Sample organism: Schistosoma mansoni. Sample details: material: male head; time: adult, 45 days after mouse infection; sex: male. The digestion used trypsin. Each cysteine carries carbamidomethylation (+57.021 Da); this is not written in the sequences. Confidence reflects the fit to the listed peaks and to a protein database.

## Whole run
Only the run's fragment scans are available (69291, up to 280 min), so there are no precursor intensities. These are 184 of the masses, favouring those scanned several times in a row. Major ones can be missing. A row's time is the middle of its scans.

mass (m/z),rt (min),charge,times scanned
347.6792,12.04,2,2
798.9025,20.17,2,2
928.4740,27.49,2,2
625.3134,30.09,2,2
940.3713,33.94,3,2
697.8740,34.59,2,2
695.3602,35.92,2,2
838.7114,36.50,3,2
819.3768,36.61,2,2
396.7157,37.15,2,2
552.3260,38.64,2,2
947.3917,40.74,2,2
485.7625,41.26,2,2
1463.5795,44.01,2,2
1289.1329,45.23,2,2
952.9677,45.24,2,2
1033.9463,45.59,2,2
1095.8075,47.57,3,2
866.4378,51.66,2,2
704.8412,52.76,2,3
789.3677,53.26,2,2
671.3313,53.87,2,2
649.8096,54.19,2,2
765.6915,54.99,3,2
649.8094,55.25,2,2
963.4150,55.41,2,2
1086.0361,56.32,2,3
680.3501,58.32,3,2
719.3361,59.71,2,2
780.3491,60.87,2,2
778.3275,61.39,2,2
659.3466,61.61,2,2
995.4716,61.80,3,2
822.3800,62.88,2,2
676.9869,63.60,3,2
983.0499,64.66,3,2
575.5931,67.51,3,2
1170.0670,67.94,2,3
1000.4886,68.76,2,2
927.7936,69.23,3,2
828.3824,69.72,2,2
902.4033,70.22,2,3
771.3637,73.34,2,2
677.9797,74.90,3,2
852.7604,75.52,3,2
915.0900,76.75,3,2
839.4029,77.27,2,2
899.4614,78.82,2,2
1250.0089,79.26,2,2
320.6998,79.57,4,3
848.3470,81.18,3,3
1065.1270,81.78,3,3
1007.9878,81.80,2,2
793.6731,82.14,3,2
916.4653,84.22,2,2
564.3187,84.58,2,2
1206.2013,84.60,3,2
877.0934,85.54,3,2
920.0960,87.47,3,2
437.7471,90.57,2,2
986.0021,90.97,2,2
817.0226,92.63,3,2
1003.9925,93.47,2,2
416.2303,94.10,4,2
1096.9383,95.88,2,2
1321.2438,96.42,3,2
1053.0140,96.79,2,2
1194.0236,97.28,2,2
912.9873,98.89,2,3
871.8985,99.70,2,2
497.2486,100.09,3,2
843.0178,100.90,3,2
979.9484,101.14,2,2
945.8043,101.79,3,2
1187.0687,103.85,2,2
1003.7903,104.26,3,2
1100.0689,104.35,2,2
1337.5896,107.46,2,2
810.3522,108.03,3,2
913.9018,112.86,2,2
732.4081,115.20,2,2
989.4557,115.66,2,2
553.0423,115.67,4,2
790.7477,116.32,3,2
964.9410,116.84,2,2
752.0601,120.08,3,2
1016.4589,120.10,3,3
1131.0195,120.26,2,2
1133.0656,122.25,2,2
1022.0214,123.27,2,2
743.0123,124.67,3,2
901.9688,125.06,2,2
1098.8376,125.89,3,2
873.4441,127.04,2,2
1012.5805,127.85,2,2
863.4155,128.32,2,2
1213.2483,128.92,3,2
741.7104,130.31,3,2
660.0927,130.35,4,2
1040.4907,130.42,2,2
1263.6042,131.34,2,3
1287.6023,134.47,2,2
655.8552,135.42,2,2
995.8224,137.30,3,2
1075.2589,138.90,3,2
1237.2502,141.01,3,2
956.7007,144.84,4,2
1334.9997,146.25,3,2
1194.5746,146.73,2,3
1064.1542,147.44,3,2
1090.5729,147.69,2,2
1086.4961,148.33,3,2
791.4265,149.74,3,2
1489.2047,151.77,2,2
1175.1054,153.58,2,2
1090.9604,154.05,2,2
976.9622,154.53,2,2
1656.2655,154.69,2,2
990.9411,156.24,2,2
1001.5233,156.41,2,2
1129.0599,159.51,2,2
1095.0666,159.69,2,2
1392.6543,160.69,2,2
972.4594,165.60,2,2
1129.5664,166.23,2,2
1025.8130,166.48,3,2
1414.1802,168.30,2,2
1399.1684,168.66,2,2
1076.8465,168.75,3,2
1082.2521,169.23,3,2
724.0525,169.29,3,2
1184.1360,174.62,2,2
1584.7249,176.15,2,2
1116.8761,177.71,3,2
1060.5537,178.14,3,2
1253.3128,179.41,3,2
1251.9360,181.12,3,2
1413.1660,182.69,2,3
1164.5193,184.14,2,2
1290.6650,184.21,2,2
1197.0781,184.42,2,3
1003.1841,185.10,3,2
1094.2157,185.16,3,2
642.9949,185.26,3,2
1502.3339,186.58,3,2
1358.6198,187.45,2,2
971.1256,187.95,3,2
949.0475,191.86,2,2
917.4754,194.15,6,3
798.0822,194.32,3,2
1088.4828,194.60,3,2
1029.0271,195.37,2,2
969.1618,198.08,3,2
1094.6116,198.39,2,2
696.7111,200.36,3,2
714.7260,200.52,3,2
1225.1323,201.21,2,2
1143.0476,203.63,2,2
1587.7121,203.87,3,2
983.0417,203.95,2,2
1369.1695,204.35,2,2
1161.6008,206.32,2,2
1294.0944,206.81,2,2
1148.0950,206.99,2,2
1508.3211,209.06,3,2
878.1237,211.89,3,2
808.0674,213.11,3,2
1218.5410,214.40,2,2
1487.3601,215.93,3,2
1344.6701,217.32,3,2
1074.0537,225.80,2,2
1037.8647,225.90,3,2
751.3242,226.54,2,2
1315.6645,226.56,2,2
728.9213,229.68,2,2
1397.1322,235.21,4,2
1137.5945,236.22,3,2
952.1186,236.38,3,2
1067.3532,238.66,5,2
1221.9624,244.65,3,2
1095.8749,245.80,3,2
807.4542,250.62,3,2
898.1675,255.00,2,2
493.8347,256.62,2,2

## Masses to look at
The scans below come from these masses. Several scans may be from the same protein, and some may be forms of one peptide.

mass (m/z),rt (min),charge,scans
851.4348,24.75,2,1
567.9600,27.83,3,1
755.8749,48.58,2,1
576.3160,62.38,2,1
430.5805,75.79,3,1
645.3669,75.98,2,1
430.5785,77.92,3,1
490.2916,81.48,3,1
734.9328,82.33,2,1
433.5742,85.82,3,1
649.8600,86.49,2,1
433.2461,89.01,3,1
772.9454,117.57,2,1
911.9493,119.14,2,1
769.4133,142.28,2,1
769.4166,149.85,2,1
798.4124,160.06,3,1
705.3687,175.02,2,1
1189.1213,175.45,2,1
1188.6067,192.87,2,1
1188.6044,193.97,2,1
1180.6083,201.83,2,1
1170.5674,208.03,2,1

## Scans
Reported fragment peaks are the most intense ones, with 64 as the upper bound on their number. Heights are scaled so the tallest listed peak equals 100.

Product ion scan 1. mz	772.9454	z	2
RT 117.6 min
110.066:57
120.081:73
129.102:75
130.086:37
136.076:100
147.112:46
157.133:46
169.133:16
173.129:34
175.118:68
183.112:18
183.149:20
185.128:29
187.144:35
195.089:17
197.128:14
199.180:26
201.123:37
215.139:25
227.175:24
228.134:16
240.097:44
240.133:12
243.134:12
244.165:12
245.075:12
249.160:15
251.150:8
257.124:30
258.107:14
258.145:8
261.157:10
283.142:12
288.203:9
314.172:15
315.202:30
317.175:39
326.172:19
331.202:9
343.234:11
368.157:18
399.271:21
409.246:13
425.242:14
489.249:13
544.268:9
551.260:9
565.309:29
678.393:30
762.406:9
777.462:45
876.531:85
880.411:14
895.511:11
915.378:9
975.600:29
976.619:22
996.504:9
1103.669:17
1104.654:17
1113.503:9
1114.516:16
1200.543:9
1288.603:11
Fragment annotation:
y1	175.118
y5	565.309
y6	678.393
y7	777.462
y8	876.531
y9	975.600
b2	185.128
b3	314.172
a2	157.133
internal AGV	228.134
immonium Y	136.076
Suggested sequence: AIEQQVVVIYAGVR
P(correct): 99%
Alternatives: none

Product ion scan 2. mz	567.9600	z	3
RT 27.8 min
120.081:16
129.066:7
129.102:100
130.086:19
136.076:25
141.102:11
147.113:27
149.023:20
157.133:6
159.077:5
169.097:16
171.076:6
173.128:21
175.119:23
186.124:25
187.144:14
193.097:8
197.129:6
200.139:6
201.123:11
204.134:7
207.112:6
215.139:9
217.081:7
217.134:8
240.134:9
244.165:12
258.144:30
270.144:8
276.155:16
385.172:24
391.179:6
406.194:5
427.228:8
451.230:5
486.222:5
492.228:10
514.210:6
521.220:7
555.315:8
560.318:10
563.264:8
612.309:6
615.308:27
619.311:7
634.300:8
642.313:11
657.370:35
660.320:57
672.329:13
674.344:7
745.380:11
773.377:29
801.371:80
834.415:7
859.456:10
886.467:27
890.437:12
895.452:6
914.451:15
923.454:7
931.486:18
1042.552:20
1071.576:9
Fragment annotation:
y1	147.113
y2	276.155
y3	391.179
y4	492.228
y5	563.264
y6	660.320
b2	215.139
b3++	186.124
b5	615.308
b6	672.329
b7	801.371
b8	914.451
b9	1042.552
y1-H2O	129.102
y1-NH3	130.086
y2-H2O	258.144
y6-H2O	642.313
b2-H2O	197.129
a2	187.144
a7	773.377
a8	886.467
internal PAT	270.144
internal PATD	385.172
internal PATDE	514.210
Suggested sequence: TIREDGELKPATDEK
P(correct): 99%
Alternatives: none

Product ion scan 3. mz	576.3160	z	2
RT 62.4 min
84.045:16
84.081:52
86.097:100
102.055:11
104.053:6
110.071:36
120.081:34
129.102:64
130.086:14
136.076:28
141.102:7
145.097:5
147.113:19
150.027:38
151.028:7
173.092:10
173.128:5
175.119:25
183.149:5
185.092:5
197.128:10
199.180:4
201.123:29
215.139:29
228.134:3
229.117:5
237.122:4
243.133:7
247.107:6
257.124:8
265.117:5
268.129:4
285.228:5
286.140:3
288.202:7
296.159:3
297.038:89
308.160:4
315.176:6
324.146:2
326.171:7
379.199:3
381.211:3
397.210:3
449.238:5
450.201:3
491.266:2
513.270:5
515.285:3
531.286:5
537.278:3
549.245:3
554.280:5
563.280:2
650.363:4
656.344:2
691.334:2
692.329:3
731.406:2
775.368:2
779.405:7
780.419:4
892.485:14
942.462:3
Fragment annotation:
y1	175.119
y4	537.278
y5	650.363
y6	779.405
y7	892.485
immonium E-H2O	84.045
immonium K-NH3	84.081
immonium L/I	86.097
immonium E	102.055
immonium M	104.053
immonium Y	136.076
Suggested sequence: MKLELAQYR
P(correct): 90%
Alternatives: KMLELAQYR [5%]
The order of two neighbouring residues is in doubt.

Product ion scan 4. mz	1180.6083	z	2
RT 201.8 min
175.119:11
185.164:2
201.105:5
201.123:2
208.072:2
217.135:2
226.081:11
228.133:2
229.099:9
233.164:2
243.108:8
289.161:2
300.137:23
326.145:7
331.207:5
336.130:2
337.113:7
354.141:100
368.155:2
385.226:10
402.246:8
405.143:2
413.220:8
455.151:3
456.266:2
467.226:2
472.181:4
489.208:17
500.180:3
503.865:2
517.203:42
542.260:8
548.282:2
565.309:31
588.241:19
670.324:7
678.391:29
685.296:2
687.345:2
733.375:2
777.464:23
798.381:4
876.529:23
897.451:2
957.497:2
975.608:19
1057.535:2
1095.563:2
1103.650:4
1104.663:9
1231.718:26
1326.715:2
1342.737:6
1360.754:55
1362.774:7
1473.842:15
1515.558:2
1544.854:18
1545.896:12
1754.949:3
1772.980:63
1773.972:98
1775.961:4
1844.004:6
Relative to scan 1, the neutral mass is about 815.33 Da heavier. Shared peaks include scan 1's y1, y5, y6, y7, y8 and y9.
Fragment annotation:
y1	175.119
y3	331.207
y4	402.246
y5	565.309
y6	678.391
y7	777.464
y8	876.529
y9	975.608
y10	1103.650
y11	1231.718
y12	1360.754
y13	1473.842
y16	1772.980
y17	1844.004
b2	226.081
b3	354.141
b4	517.203
b5	588.241
b6	685.296
y4-NH3	385.226
y5-NH3	548.282
y12-H2O	1342.737
y16-H2O	1754.949
b2-H2O	208.072
b3-H2O	336.130
b3-NH3	337.113
b4-NH3	500.180
a3	326.145
a4	489.208
internal PM-CO	201.105
internal QV	228.133
internal PM	229.099
internal NQ	243.108
internal APM	300.137
internal PMAI	413.220
internal PMAIE	542.260
internal PMAIEQ	670.324
y16 isotope	1773.972
Suggested sequence: [-17.0265]-QNQYAPMAIEQQVVVIYAGVR
P(correct): 99%
Alternatives: none

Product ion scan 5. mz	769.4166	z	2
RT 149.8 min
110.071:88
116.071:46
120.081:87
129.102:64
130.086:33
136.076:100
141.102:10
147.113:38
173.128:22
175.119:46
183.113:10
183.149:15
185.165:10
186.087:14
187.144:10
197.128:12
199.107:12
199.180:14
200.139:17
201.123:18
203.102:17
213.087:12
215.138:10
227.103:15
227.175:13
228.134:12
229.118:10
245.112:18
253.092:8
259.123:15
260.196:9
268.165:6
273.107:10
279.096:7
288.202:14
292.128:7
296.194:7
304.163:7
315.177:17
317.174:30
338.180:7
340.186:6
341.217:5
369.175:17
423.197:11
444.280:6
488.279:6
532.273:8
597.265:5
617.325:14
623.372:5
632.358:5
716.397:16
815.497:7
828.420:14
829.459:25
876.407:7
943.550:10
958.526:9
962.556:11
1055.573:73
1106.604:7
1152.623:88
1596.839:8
Fragment annotation:
y1	116.071
y2	203.102
b7	815.497
b9	943.550
b10	1106.604
internal AGY	292.128
immonium F	120.081
immonium Y	136.076
Suggested sequence: KIVVDFLAGYQTSP
P(correct): 90%
Alternatives: none

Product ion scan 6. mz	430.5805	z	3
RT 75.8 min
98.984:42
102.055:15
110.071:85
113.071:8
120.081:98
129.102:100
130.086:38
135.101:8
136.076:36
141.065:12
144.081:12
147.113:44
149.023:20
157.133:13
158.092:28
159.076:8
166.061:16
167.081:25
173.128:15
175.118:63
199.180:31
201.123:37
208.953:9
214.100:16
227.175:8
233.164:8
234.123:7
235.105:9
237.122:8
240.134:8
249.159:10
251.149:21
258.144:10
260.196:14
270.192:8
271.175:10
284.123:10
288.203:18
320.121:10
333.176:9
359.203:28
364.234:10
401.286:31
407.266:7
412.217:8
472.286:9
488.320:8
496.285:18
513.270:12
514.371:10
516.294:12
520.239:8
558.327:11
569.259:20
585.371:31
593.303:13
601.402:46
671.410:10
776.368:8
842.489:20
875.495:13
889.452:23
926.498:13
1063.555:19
Fragment annotation:
y1	147.113
y2	260.196
y3	407.266
y7	926.498
y8	1063.555
b2	227.175
b3	364.234
y1-H2O	129.102
y1-NH3	130.086
a2	199.180
internal FEKD	520.239
immonium E	102.055
immonium H	110.071
immonium F	120.081
Suggested sequence: IIHFEKDFLK
P(correct): 99%
Alternatives: none

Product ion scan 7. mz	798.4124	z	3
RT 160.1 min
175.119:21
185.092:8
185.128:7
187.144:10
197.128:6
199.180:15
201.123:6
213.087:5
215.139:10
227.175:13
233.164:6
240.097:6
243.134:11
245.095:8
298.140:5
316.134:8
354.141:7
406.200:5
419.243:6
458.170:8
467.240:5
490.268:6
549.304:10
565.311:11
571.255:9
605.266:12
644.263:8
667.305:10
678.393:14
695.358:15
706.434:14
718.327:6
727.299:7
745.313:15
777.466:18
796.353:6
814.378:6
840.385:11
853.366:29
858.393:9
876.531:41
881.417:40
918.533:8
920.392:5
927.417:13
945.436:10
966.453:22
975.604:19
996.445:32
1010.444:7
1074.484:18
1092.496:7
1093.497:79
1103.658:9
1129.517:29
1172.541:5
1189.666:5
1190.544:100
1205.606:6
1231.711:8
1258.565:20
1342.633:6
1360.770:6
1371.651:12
Compared with scan 4, this peptide measures about 33.01 Da heavier. The peaks in common include scan 4's y5, y6, y7, y8, y9, y10, y11 and y12.
Fragment annotation:
y1	175.119
y5	565.311
y6	678.393
y7	777.466
y8	876.531
y9	975.604
y10	1103.658
y11	1231.711
y12	1360.770
b5	605.266
b8	920.392
b3-NH3	354.141
Suggested sequence: QNQYAPM[+15.9949]AIEQQVVVIYAGVR
P(correct): 99%
Alternatives: none
Probable second peptide in the scan: FETEHTISFIPPDGEFELMR, charge 3, m/z 799.05; its peaks: y3 419.243, y5 695.358, b6 745.313, y7 881.417, b8 945.436, y8 996.445, b9 1092.496, y9 1093.497

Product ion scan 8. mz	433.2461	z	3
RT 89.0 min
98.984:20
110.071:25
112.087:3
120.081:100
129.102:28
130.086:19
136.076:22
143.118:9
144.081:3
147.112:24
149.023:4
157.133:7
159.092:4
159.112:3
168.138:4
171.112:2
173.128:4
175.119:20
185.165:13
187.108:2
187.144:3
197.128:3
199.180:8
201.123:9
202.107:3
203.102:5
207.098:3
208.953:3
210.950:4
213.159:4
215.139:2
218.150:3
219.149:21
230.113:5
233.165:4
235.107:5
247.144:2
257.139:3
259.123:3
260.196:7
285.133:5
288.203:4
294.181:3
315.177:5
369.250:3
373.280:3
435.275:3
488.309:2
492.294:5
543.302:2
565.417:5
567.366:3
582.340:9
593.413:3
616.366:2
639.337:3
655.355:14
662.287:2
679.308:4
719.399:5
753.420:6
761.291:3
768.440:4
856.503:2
Fragment annotation:
y1	147.112
y2	260.196
y3	373.280
y3++	187.144
y4	488.309
y5	616.366
y6	753.420
b2	247.144
y1-H2O	129.102
y1-NH3	130.086
a2	219.149
internal VL-CO	185.165
internal VL	213.159
immonium H	110.071
immonium F	120.081
Suggested sequence: FVLANHQDLLK
P(correct): 99%
Alternatives: none

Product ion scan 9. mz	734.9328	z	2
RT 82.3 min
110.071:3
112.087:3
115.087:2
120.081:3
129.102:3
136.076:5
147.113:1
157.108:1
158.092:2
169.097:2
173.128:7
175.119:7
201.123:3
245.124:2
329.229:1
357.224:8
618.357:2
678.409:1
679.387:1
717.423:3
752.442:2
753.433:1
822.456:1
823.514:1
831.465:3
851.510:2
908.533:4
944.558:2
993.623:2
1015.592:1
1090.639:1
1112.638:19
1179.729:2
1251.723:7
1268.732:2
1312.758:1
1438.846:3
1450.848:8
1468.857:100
Fragment annotation:
y1	175.119
y6	618.357
y7	717.423
y8	831.465
y9	944.558
y10	1015.592
y11	1112.638
y12	1268.732
b2	201.123
b3	357.224
b7	752.442
b8	851.510
b9	908.533
y1-H2O	157.108
y1-NH3	158.092
y2-NH3	245.124
y12-NH3	1251.723
b11-H2O	1090.639
a2	173.128
a3	329.229
a8	823.514
precursor	1468.857
immonium R-NH3	112.087
Suggested sequence: SIRPAINVGLSVSR
P(correct): 99%
Alternatives: none

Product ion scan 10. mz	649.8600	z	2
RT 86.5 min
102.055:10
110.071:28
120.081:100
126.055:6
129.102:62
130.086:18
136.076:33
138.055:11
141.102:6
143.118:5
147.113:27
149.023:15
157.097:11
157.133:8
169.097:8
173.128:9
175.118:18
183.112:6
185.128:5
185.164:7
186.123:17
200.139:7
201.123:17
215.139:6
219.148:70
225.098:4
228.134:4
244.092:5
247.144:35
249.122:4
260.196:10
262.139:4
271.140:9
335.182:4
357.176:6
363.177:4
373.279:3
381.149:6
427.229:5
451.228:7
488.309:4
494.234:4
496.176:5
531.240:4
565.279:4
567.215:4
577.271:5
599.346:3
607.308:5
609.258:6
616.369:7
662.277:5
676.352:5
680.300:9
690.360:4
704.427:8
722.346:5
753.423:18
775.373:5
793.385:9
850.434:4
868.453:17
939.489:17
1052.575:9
Relative to scan 8, this peptide measures about 0.99 Da heavier. Shared peaks include that scan's b2, y1, y2, y3, y4, y5 and y6.
Fragment annotation:
y1	147.113
y2	260.196
y3	373.279
y4	488.309
y5	616.369
y6	753.423
y7	868.453
y8	939.489
y9	1052.575
b2	247.144
y1-H2O	129.102
y1-NH3	130.086
y5-NH3	599.346
y7-H2O	850.434
a2	219.148
internal LA-CO	157.133
internal LA	185.128
internal QD	244.092
internal QDL	357.176
internal N[+0.9840]HQ	381.149
internal HQDL	494.234
internal N[+0.9840]HQD	496.176
immonium H	110.071
immonium F	120.081
Suggested sequence: FVLAN[+0.9840]HQDLLK
P(correct): 99%
Alternatives: none

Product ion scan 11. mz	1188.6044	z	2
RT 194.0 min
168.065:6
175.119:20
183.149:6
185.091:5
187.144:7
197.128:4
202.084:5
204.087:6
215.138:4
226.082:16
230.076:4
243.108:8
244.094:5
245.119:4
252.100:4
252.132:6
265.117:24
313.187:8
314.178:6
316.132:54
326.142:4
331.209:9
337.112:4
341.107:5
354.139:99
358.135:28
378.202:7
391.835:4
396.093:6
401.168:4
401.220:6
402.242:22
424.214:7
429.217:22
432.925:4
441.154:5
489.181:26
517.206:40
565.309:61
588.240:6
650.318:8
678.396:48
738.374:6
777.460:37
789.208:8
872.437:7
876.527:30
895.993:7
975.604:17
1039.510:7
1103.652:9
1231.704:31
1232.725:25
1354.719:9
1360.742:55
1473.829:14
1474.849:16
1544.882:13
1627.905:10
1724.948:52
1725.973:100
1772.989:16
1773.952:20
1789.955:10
Compared with scan 4, this peptide measures about 15.99 Da heavier. Shared peaks include that scan's y6, y7, y8, y9, y10, y11, y12 and y13.
Fragment annotation:
y1	175.119
y3	331.209
y4	402.242
y5	565.309
y6	678.396
y7	777.460
y8	876.527
y9	975.604
y10	1103.652
y11	1231.704
y12	1360.742
y13	1473.829
y14	1544.882
b2	226.082
b3	354.139
b4	517.206
b5	588.240
y3-NH3	314.178
y15-CH4SO	1627.905
b3-NH3	337.112
a3	326.142
internal NQ	243.108
internal APM[+15.9949]	316.132
internal PM[+15.9949]AI	429.217
Suggested sequence: [-17.0265]-QNQYAPM[+15.9949]AIEQQVVVIYAGVR
P(correct): 99%
Alternatives: none

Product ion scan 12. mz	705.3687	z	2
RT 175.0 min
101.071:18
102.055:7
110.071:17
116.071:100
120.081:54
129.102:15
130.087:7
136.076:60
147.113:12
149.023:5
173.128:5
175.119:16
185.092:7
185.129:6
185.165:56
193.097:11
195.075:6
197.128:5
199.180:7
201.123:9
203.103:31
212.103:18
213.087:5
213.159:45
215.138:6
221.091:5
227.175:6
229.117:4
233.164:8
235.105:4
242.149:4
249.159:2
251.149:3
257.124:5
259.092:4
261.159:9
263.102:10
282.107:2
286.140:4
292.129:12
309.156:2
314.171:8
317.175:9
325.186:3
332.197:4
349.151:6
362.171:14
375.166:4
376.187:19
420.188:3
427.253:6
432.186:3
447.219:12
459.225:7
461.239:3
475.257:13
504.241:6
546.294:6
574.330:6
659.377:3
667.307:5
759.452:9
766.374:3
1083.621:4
Fragment annotation:
y1	116.071
y2	203.103
b2	213.159
b4	427.253
b5	574.330
y2-H2O	185.092
y3-H2O	286.140
a2	185.165
internal LA	185.129
internal GY-CO	193.097
internal GY	221.091
internal FL-CO	233.164
internal LAG	242.149
internal FL	261.159
internal DF	263.102
internal YQ	292.129
internal VVD	314.171
internal FLA	332.197
internal GYQ	349.151
internal VDF	362.171
internal DFL	376.187
internal AGYQ	420.188
internal VVDF	461.239
internal VDFL	475.257
immonium Q	101.071
immonium F	120.081
immonium Y	136.076
Suggested sequence: IVVDFLAGYQTSP
P(correct): 90%
Alternatives: none

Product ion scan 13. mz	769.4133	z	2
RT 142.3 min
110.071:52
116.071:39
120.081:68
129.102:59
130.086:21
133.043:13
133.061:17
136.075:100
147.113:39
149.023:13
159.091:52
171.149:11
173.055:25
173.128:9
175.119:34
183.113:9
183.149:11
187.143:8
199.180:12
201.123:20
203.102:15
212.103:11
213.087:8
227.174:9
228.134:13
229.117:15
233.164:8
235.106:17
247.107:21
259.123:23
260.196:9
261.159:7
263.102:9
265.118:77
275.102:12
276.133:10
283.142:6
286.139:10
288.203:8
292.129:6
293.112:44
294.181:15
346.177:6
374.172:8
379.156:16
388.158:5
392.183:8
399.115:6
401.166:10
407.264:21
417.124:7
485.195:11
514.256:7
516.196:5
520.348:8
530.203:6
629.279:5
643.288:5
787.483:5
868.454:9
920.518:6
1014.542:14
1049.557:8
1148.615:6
Fragment annotation:
y1	116.071
y2	203.102
y3-H2O	286.139
internal AGY	292.129
immonium F	120.081
immonium Y	136.075
Suggested sequence: KIVVDFLAGYQTSP
P(correct): 60%
Alternatives: none

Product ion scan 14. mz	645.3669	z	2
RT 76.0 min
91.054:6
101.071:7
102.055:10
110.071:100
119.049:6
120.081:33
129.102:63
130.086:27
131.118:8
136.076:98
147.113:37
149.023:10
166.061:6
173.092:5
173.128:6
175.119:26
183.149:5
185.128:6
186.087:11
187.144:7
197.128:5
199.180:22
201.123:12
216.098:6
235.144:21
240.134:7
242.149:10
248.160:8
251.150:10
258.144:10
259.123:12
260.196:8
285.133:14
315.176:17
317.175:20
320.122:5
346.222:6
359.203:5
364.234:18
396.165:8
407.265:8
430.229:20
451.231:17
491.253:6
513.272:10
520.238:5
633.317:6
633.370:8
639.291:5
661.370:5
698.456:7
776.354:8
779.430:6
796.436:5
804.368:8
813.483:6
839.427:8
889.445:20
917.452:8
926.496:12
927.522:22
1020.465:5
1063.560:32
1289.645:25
The same neutral mass as scan 6, at another charge and at about the same time. Shared peaks include scan 6's b3, y1, y2, y3, y7 and y8.
Fragment annotation:
y1	147.113
y2	260.196
y3	407.265
y6	779.430
y7	926.496
y8	1063.560
b3	364.234
y1-H2O	129.102
y1-NH3	130.086
b3-H2O	346.222
a2	199.180
internal FEKD	520.238
immonium E	102.055
immonium H	110.071
immonium F	120.081
Suggested sequence: IIHFEKDFLK
P(correct): 99%
Alternatives: none

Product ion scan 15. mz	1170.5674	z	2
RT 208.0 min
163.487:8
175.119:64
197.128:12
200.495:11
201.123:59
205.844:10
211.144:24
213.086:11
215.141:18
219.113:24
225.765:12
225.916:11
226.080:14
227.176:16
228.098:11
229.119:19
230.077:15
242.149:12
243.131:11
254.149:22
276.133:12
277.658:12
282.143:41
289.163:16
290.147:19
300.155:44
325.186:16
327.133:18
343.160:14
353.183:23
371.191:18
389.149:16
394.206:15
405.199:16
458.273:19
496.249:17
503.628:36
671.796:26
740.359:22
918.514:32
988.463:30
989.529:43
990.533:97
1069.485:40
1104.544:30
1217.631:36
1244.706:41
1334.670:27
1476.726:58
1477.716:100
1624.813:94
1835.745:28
Fragment annotation:
y1	175.119
y2	289.163
y8	918.514
y9	989.529
y10	1104.544
y11	1217.631
y14	1476.726
b2	229.119
b3	300.155
b4	371.191
b3-H2O	282.143
b4-H2O	353.183
a2	201.123
internal VAA	242.149
internal AAF	290.147
Suggested sequence: EVAAFAQFGSDLDASTQSLLNR
P(correct): 90%
Alternatives: none

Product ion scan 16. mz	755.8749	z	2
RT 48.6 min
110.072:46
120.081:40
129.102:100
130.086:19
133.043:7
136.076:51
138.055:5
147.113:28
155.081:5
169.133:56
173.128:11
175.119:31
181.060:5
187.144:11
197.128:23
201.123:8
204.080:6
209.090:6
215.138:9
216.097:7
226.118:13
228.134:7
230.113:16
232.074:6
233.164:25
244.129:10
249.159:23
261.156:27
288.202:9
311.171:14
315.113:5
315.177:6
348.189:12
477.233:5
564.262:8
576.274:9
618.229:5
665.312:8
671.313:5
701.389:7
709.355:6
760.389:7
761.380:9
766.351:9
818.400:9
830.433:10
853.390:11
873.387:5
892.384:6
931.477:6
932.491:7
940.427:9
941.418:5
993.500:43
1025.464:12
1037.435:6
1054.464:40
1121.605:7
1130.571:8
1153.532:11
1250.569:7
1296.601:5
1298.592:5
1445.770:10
Fragment annotation:
y1	147.113
y3	348.189
y4	477.233
y5	564.262
y6	665.312
y7	766.351
y8	853.390
y9	940.427
y10	1054.464
y11	1153.532
b2	261.156
b12	1250.569
y1-H2O	129.102
y1-NH3	130.086
y2-NH3	244.129
y10-NH3	1037.435
a2	233.164
internal PVN	311.171
immonium F	120.081
Suggested sequence: LFPVNSSTTSESNK
P(correct): 99%
Alternatives: none

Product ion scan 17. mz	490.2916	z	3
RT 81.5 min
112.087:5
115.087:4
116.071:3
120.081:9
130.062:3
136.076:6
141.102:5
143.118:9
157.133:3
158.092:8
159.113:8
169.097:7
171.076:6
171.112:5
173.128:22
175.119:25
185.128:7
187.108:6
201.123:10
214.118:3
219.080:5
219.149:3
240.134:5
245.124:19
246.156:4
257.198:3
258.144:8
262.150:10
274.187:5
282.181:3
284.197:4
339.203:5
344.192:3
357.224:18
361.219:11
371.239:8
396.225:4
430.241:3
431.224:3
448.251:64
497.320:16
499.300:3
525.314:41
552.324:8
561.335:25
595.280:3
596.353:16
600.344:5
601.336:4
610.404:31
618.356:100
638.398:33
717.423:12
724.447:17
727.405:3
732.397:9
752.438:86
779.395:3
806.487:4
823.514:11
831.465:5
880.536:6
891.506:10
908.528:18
Same neutral mass as scan 9, at another charge. Recurring here: that scan's b2, b3, b7, b9, y1, y6, y7 and y8.
Fragment annotation:
y1	175.119
y2	262.150
y3	361.219
y4	448.251
y5	561.335
y6	618.356
y7	717.423
y8	831.465
b2	201.123
b3	357.224
b5	525.314
b6	638.398
b7	752.438
b9	908.528
y1-NH3	158.092
y2-NH3	245.124
y3-NH3	344.192
y4-H2O	430.241
y4-NH3	431.224
y6-H2O	600.344
y6-NH3	601.336
b9-NH3	891.506
a2	173.128
a5	497.320
a6	610.404
a7	724.447
a9	880.536
internal PA-CO	141.102
internal GL-CO	143.118
internal AI-CO	157.133
internal SV-CO	159.113
internal PA	169.097
internal GL	171.112
internal AI	185.128
internal SV	187.108
internal NV	214.118
internal GLS-H2O	240.134
internal GLS	258.144
internal PAI	282.181
internal PAIN	396.225
immonium R-NH3	112.087
Suggested sequence: SIRPAINVGLSVSR
P(correct): 99%
Alternatives: none

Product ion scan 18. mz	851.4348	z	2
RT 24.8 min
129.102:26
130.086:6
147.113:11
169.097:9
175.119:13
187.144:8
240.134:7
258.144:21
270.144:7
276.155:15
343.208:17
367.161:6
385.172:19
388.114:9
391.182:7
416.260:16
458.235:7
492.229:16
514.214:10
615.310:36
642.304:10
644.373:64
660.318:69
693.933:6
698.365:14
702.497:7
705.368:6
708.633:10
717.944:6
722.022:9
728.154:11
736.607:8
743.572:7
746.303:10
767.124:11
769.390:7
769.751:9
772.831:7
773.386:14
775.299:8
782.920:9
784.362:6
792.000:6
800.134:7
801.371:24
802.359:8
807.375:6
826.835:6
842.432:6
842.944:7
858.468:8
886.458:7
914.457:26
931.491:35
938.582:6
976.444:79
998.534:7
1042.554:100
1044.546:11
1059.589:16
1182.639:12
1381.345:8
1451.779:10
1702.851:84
Same neutral mass as scan 2, at another charge, but 3 min earlier. Recurring here: scan 2's b7, b8, b9, y1, y2, y3, y4 and y6.
Fragment annotation:
y1	147.113
y2	276.155
y3	391.182
y4	492.229
y6	660.318
b5	615.310
b7	801.371
b8	914.457
b9	1042.554
y1-H2O	129.102
y1-NH3	130.086
y2-H2O	258.144
y6-H2O	642.304
a2	187.144
a8	886.458
precursor-H2O++	842.432
internal PAT	270.144
internal PATD	385.172
internal PATDE	514.214
Suggested sequence: TIREDGELKPATDEK
P(correct): 99%
Alternatives: none

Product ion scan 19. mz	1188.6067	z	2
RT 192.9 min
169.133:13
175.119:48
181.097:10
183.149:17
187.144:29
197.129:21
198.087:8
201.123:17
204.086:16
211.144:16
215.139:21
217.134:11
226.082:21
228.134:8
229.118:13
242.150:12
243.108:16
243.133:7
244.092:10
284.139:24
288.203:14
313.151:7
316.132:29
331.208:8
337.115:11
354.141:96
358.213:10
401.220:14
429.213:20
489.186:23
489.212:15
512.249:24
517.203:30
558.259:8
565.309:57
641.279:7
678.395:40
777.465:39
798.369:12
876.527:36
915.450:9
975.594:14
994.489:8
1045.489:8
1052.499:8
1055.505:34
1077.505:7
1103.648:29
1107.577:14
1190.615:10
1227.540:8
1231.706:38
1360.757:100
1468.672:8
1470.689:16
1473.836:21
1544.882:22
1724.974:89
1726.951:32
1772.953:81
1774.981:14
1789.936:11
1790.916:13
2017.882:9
The same precursor as scan 11. Shared peaks include scan 11's y7, y8, y9, y10, y11, y12, y13 and y14.
Fragment annotation:
y1	175.119
y3	331.208
y5	565.309
y6	678.395
y7	777.465
y8	876.527
y9	975.594
y10	1103.648
y11	1231.706
y12	1360.757
y13	1473.836
y14	1544.882
b2	226.082
b3	354.141
b4	517.203
y16-CH4SO	1724.974
b3-NH3	337.115
a2	198.087
a4	489.212
internal IE-CO	215.139
internal QV	228.134
internal NQ	243.108
internal IE	243.133
internal APM[+15.9949]	316.132
internal PM[+15.9949]AI	429.213
internal PM[+15.9949]AIE	558.259
Suggested sequence: [-17.0265]-QNQYAPM[+15.9949]AIEQQVVVIYAGVR
P(correct): 99%
Alternatives: none

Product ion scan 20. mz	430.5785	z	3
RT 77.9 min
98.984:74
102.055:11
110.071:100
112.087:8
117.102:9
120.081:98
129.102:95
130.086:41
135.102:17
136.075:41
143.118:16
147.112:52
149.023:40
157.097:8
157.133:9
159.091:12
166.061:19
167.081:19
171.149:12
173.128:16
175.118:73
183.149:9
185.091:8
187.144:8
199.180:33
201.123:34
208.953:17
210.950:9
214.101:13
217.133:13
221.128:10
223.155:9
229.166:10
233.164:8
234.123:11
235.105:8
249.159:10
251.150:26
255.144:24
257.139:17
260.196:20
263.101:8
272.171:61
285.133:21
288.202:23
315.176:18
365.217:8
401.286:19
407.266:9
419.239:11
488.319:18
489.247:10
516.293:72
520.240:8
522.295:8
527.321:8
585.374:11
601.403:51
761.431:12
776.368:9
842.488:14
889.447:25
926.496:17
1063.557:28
Same neutral mass as scan 14, in a different charge state, but 2 min later. Recurring here: that scan's y1, y2, y3, y7 and y8.
Fragment annotation:
y1	147.112
y2	260.196
y3	407.266
y4	522.295
y7	926.496
y8	1063.557
y1-H2O	129.102
y1-NH3	130.086
a2	199.180
internal FEKD	520.240
immonium E	102.055
immonium H	110.071
immonium F	120.081
Suggested sequence: IIHFEKDFLK
P(correct): 99%
Alternatives: none

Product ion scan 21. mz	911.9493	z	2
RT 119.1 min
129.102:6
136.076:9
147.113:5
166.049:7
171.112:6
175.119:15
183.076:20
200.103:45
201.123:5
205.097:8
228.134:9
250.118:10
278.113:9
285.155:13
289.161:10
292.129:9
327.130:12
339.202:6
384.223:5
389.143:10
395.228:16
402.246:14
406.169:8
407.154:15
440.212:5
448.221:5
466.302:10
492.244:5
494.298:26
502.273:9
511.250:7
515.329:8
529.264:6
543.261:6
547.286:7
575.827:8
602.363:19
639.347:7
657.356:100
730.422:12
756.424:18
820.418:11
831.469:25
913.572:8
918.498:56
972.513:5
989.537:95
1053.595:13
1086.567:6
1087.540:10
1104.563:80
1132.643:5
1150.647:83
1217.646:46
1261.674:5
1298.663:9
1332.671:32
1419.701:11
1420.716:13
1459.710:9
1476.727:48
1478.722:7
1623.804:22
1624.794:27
Relative to scan 15, this peptide measures about 517.24 Da lighter. Shared peaks include that scan's y1, y2, y8, y9, y10, y11 and y14.
Fragment annotation:
y1	175.119
y2	289.161
y3	402.246
y4	515.329
y5	602.363
y6	730.422
y7	831.469
y8	918.498
y9	989.537
y10	1104.563
y11	1217.646
y12	1332.671
y13	1419.701
y14	1476.727
y15	1623.804
b2	200.103
y9-NH3	972.513
y10-NH3	1087.540
y14-NH3	1459.710
b2-NH3	183.076
internal SL	201.123
internal FG	205.097
internal LN	228.134
internal FGS	292.129
internal FGSD	407.154
y13 isotope	1420.716
y15 isotope	1624.794
Suggested sequence: AQFGSDLDASTQSLLNR
P(correct): 99%
Alternatives: none

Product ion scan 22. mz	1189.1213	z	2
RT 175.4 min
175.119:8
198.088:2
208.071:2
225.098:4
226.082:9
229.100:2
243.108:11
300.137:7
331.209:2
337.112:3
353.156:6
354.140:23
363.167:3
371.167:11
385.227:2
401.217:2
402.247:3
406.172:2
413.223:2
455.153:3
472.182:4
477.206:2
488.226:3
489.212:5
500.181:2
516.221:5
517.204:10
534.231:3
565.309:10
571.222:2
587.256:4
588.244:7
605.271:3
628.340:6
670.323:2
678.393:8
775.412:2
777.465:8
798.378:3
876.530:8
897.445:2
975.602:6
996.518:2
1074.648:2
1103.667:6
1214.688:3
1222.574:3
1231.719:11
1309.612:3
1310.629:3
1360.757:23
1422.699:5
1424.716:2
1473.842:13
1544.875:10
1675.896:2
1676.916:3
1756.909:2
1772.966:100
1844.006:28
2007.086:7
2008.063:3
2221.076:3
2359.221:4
Against scan 7, the neutral mass is about 15.99 Da lighter. Recurring here: scan 7's y5, y6, y7, y8, y9, y10, y11 and y12.
Fragment annotation:
y1	175.119
y3	331.209
y4	402.247
y5	565.309
y6	678.393
y7	777.465
y8	876.530
y9	975.602
y10	1103.667
y11	1231.719
y12	1360.757
y13	1473.842
y14	1544.875
y16	1772.966
y17	1844.006
y18	2007.086
b2	243.108
b3	371.167
b4	534.231
b5	605.271
y11-NH3	1214.688
b2-H2O	225.098
b2-NH3	226.082
b3-H2O	353.156
b3-NH3	354.140
b4-H2O	516.221
b4-NH3	517.204
b5-H2O	587.256
b5-NH3	588.244
internal PM	229.100
internal APM	300.137
internal QYA	363.167
internal NQY	406.172
internal PMAI	413.223
internal NQYA	477.206
internal PMAIEQ	670.323
Suggested sequence: QNQYAPMAIEQQVVVIYAGVR
P(correct): 99%
Alternatives: none

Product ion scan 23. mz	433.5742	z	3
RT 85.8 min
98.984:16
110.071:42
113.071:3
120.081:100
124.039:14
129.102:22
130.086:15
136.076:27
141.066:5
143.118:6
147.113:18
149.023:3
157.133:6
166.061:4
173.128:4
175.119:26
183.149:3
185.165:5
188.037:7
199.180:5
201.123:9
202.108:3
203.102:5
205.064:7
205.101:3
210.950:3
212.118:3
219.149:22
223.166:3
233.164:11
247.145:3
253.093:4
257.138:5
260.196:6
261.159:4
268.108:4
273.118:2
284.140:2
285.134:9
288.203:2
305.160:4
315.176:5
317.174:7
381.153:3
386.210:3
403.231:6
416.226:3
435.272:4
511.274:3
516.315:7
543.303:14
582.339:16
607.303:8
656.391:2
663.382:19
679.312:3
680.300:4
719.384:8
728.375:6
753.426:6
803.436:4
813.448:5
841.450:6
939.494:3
Same neutral mass as scan 10, in a different charge state. Shared peaks include that scan's b2, y1, y2, y6 and y8.
Fragment annotation:
y1	147.113
y2	260.196
y6	753.426
y8	939.494
b2	247.145
y1-H2O	129.102
y1-NH3	130.086
a2	219.149
internal N[+0.9840]HQ	381.153
immonium H	110.071
immonium F	120.081
Suggested sequence: FVLAN[+0.9840]HQDLLK
P(correct): 60%
Alternatives: none

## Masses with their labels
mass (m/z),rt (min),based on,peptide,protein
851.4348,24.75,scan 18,TIREDGELKPATDEK,ATP synthase subunit alpha (G4VLJ0)
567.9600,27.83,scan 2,TIREDGELKPATDEK,ATP synthase subunit alpha (G4VLJ0)
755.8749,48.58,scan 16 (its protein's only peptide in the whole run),LFPVNSSTTSESNK,Large ribosomal subunit protein mL45 (G4VJC0) (rests on one peptide)
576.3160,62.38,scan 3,MKLELAQYR,ATP synthase subunit alpha (G4VLJ0)
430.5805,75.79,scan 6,IIHFEKDFLK,ATP synthase subunit alpha (G4VLJ0)
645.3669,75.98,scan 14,IIHFEKDFLK,ATP synthase subunit alpha (G4VLJ0)
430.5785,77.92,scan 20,IIHFEKDFLK,ATP synthase subunit alpha (G4VLJ0)
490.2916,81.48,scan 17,SIRPAINVGLSVSR,ATP synthase subunit alpha (G4VLJ0)
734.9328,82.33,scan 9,SIRPAINVGLSVSR,ATP synthase subunit alpha (G4VLJ0)
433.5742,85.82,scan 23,FVLAN[+0.9840]HQDLLK (uncertain),"ATP synthase subunit alpha (G4VLJ0), if the peptide is right"
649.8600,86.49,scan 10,FVLAN[+0.9840]HQDLLK,ATP synthase subunit alpha (G4VLJ0)
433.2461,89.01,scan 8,FVLANHQDLLK,ATP synthase subunit alpha (G4VLJ0)
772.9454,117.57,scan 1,AIEQQVVVIYAGVR,ATP synthase subunit alpha (G4VLJ0)
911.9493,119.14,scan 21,AQFGSDLDASTQSLLNR,ATP synthase subunit alpha (G4VLJ0)
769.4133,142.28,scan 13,KIVVDFLAGYQTSP (uncertain),"ATP synthase subunit alpha (G4VLJ0), if the peptide is right"
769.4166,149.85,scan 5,KIVVDFLAGYQTSP,ATP synthase subunit alpha (G4VLJ0)
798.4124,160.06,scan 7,QNQYAPM[+15.9949]AIEQQVVVIYAGVR,ATP synthase subunit alpha (G4VLJ0)
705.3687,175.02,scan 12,IVVDFLAGYQTSP,ATP synthase subunit alpha (G4VLJ0)
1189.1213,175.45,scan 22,QNQYAPMAIEQQVVVIYAGVR,ATP synthase subunit alpha (G4VLJ0)
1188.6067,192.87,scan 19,[-17.0265]-QNQYAPM[+15.9949]AIEQQVVVIYAGVR,ATP synthase subunit alpha (G4VLJ0)
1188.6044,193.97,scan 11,[-17.0265]-QNQYAPM[+15.9949]AIEQQVVVIYAGVR,ATP synthase subunit alpha (G4VLJ0)
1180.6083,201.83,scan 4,[-17.0265]-QNQYAPMAIEQQVVVIYAGVR,ATP synthase subunit alpha (G4VLJ0)
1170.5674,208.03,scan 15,EVAAFAQFGSDLDASTQSLLNR,ATP synthase subunit alpha (G4VLJ0)

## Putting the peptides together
- Scans 1, 2, 3, 4, 5, 6, 7, 8, 9, 10, 11, 12, 14, 15, 17, 18, 19, 20, 21 and 22: 11 peptides of ATP synthase subunit alpha (G4VLJ0). These scans cover residues 395-408, 425-455, 465-485, 496-531 and 534-547 of its 547 residues. Scans 13 and 23 may belong here too.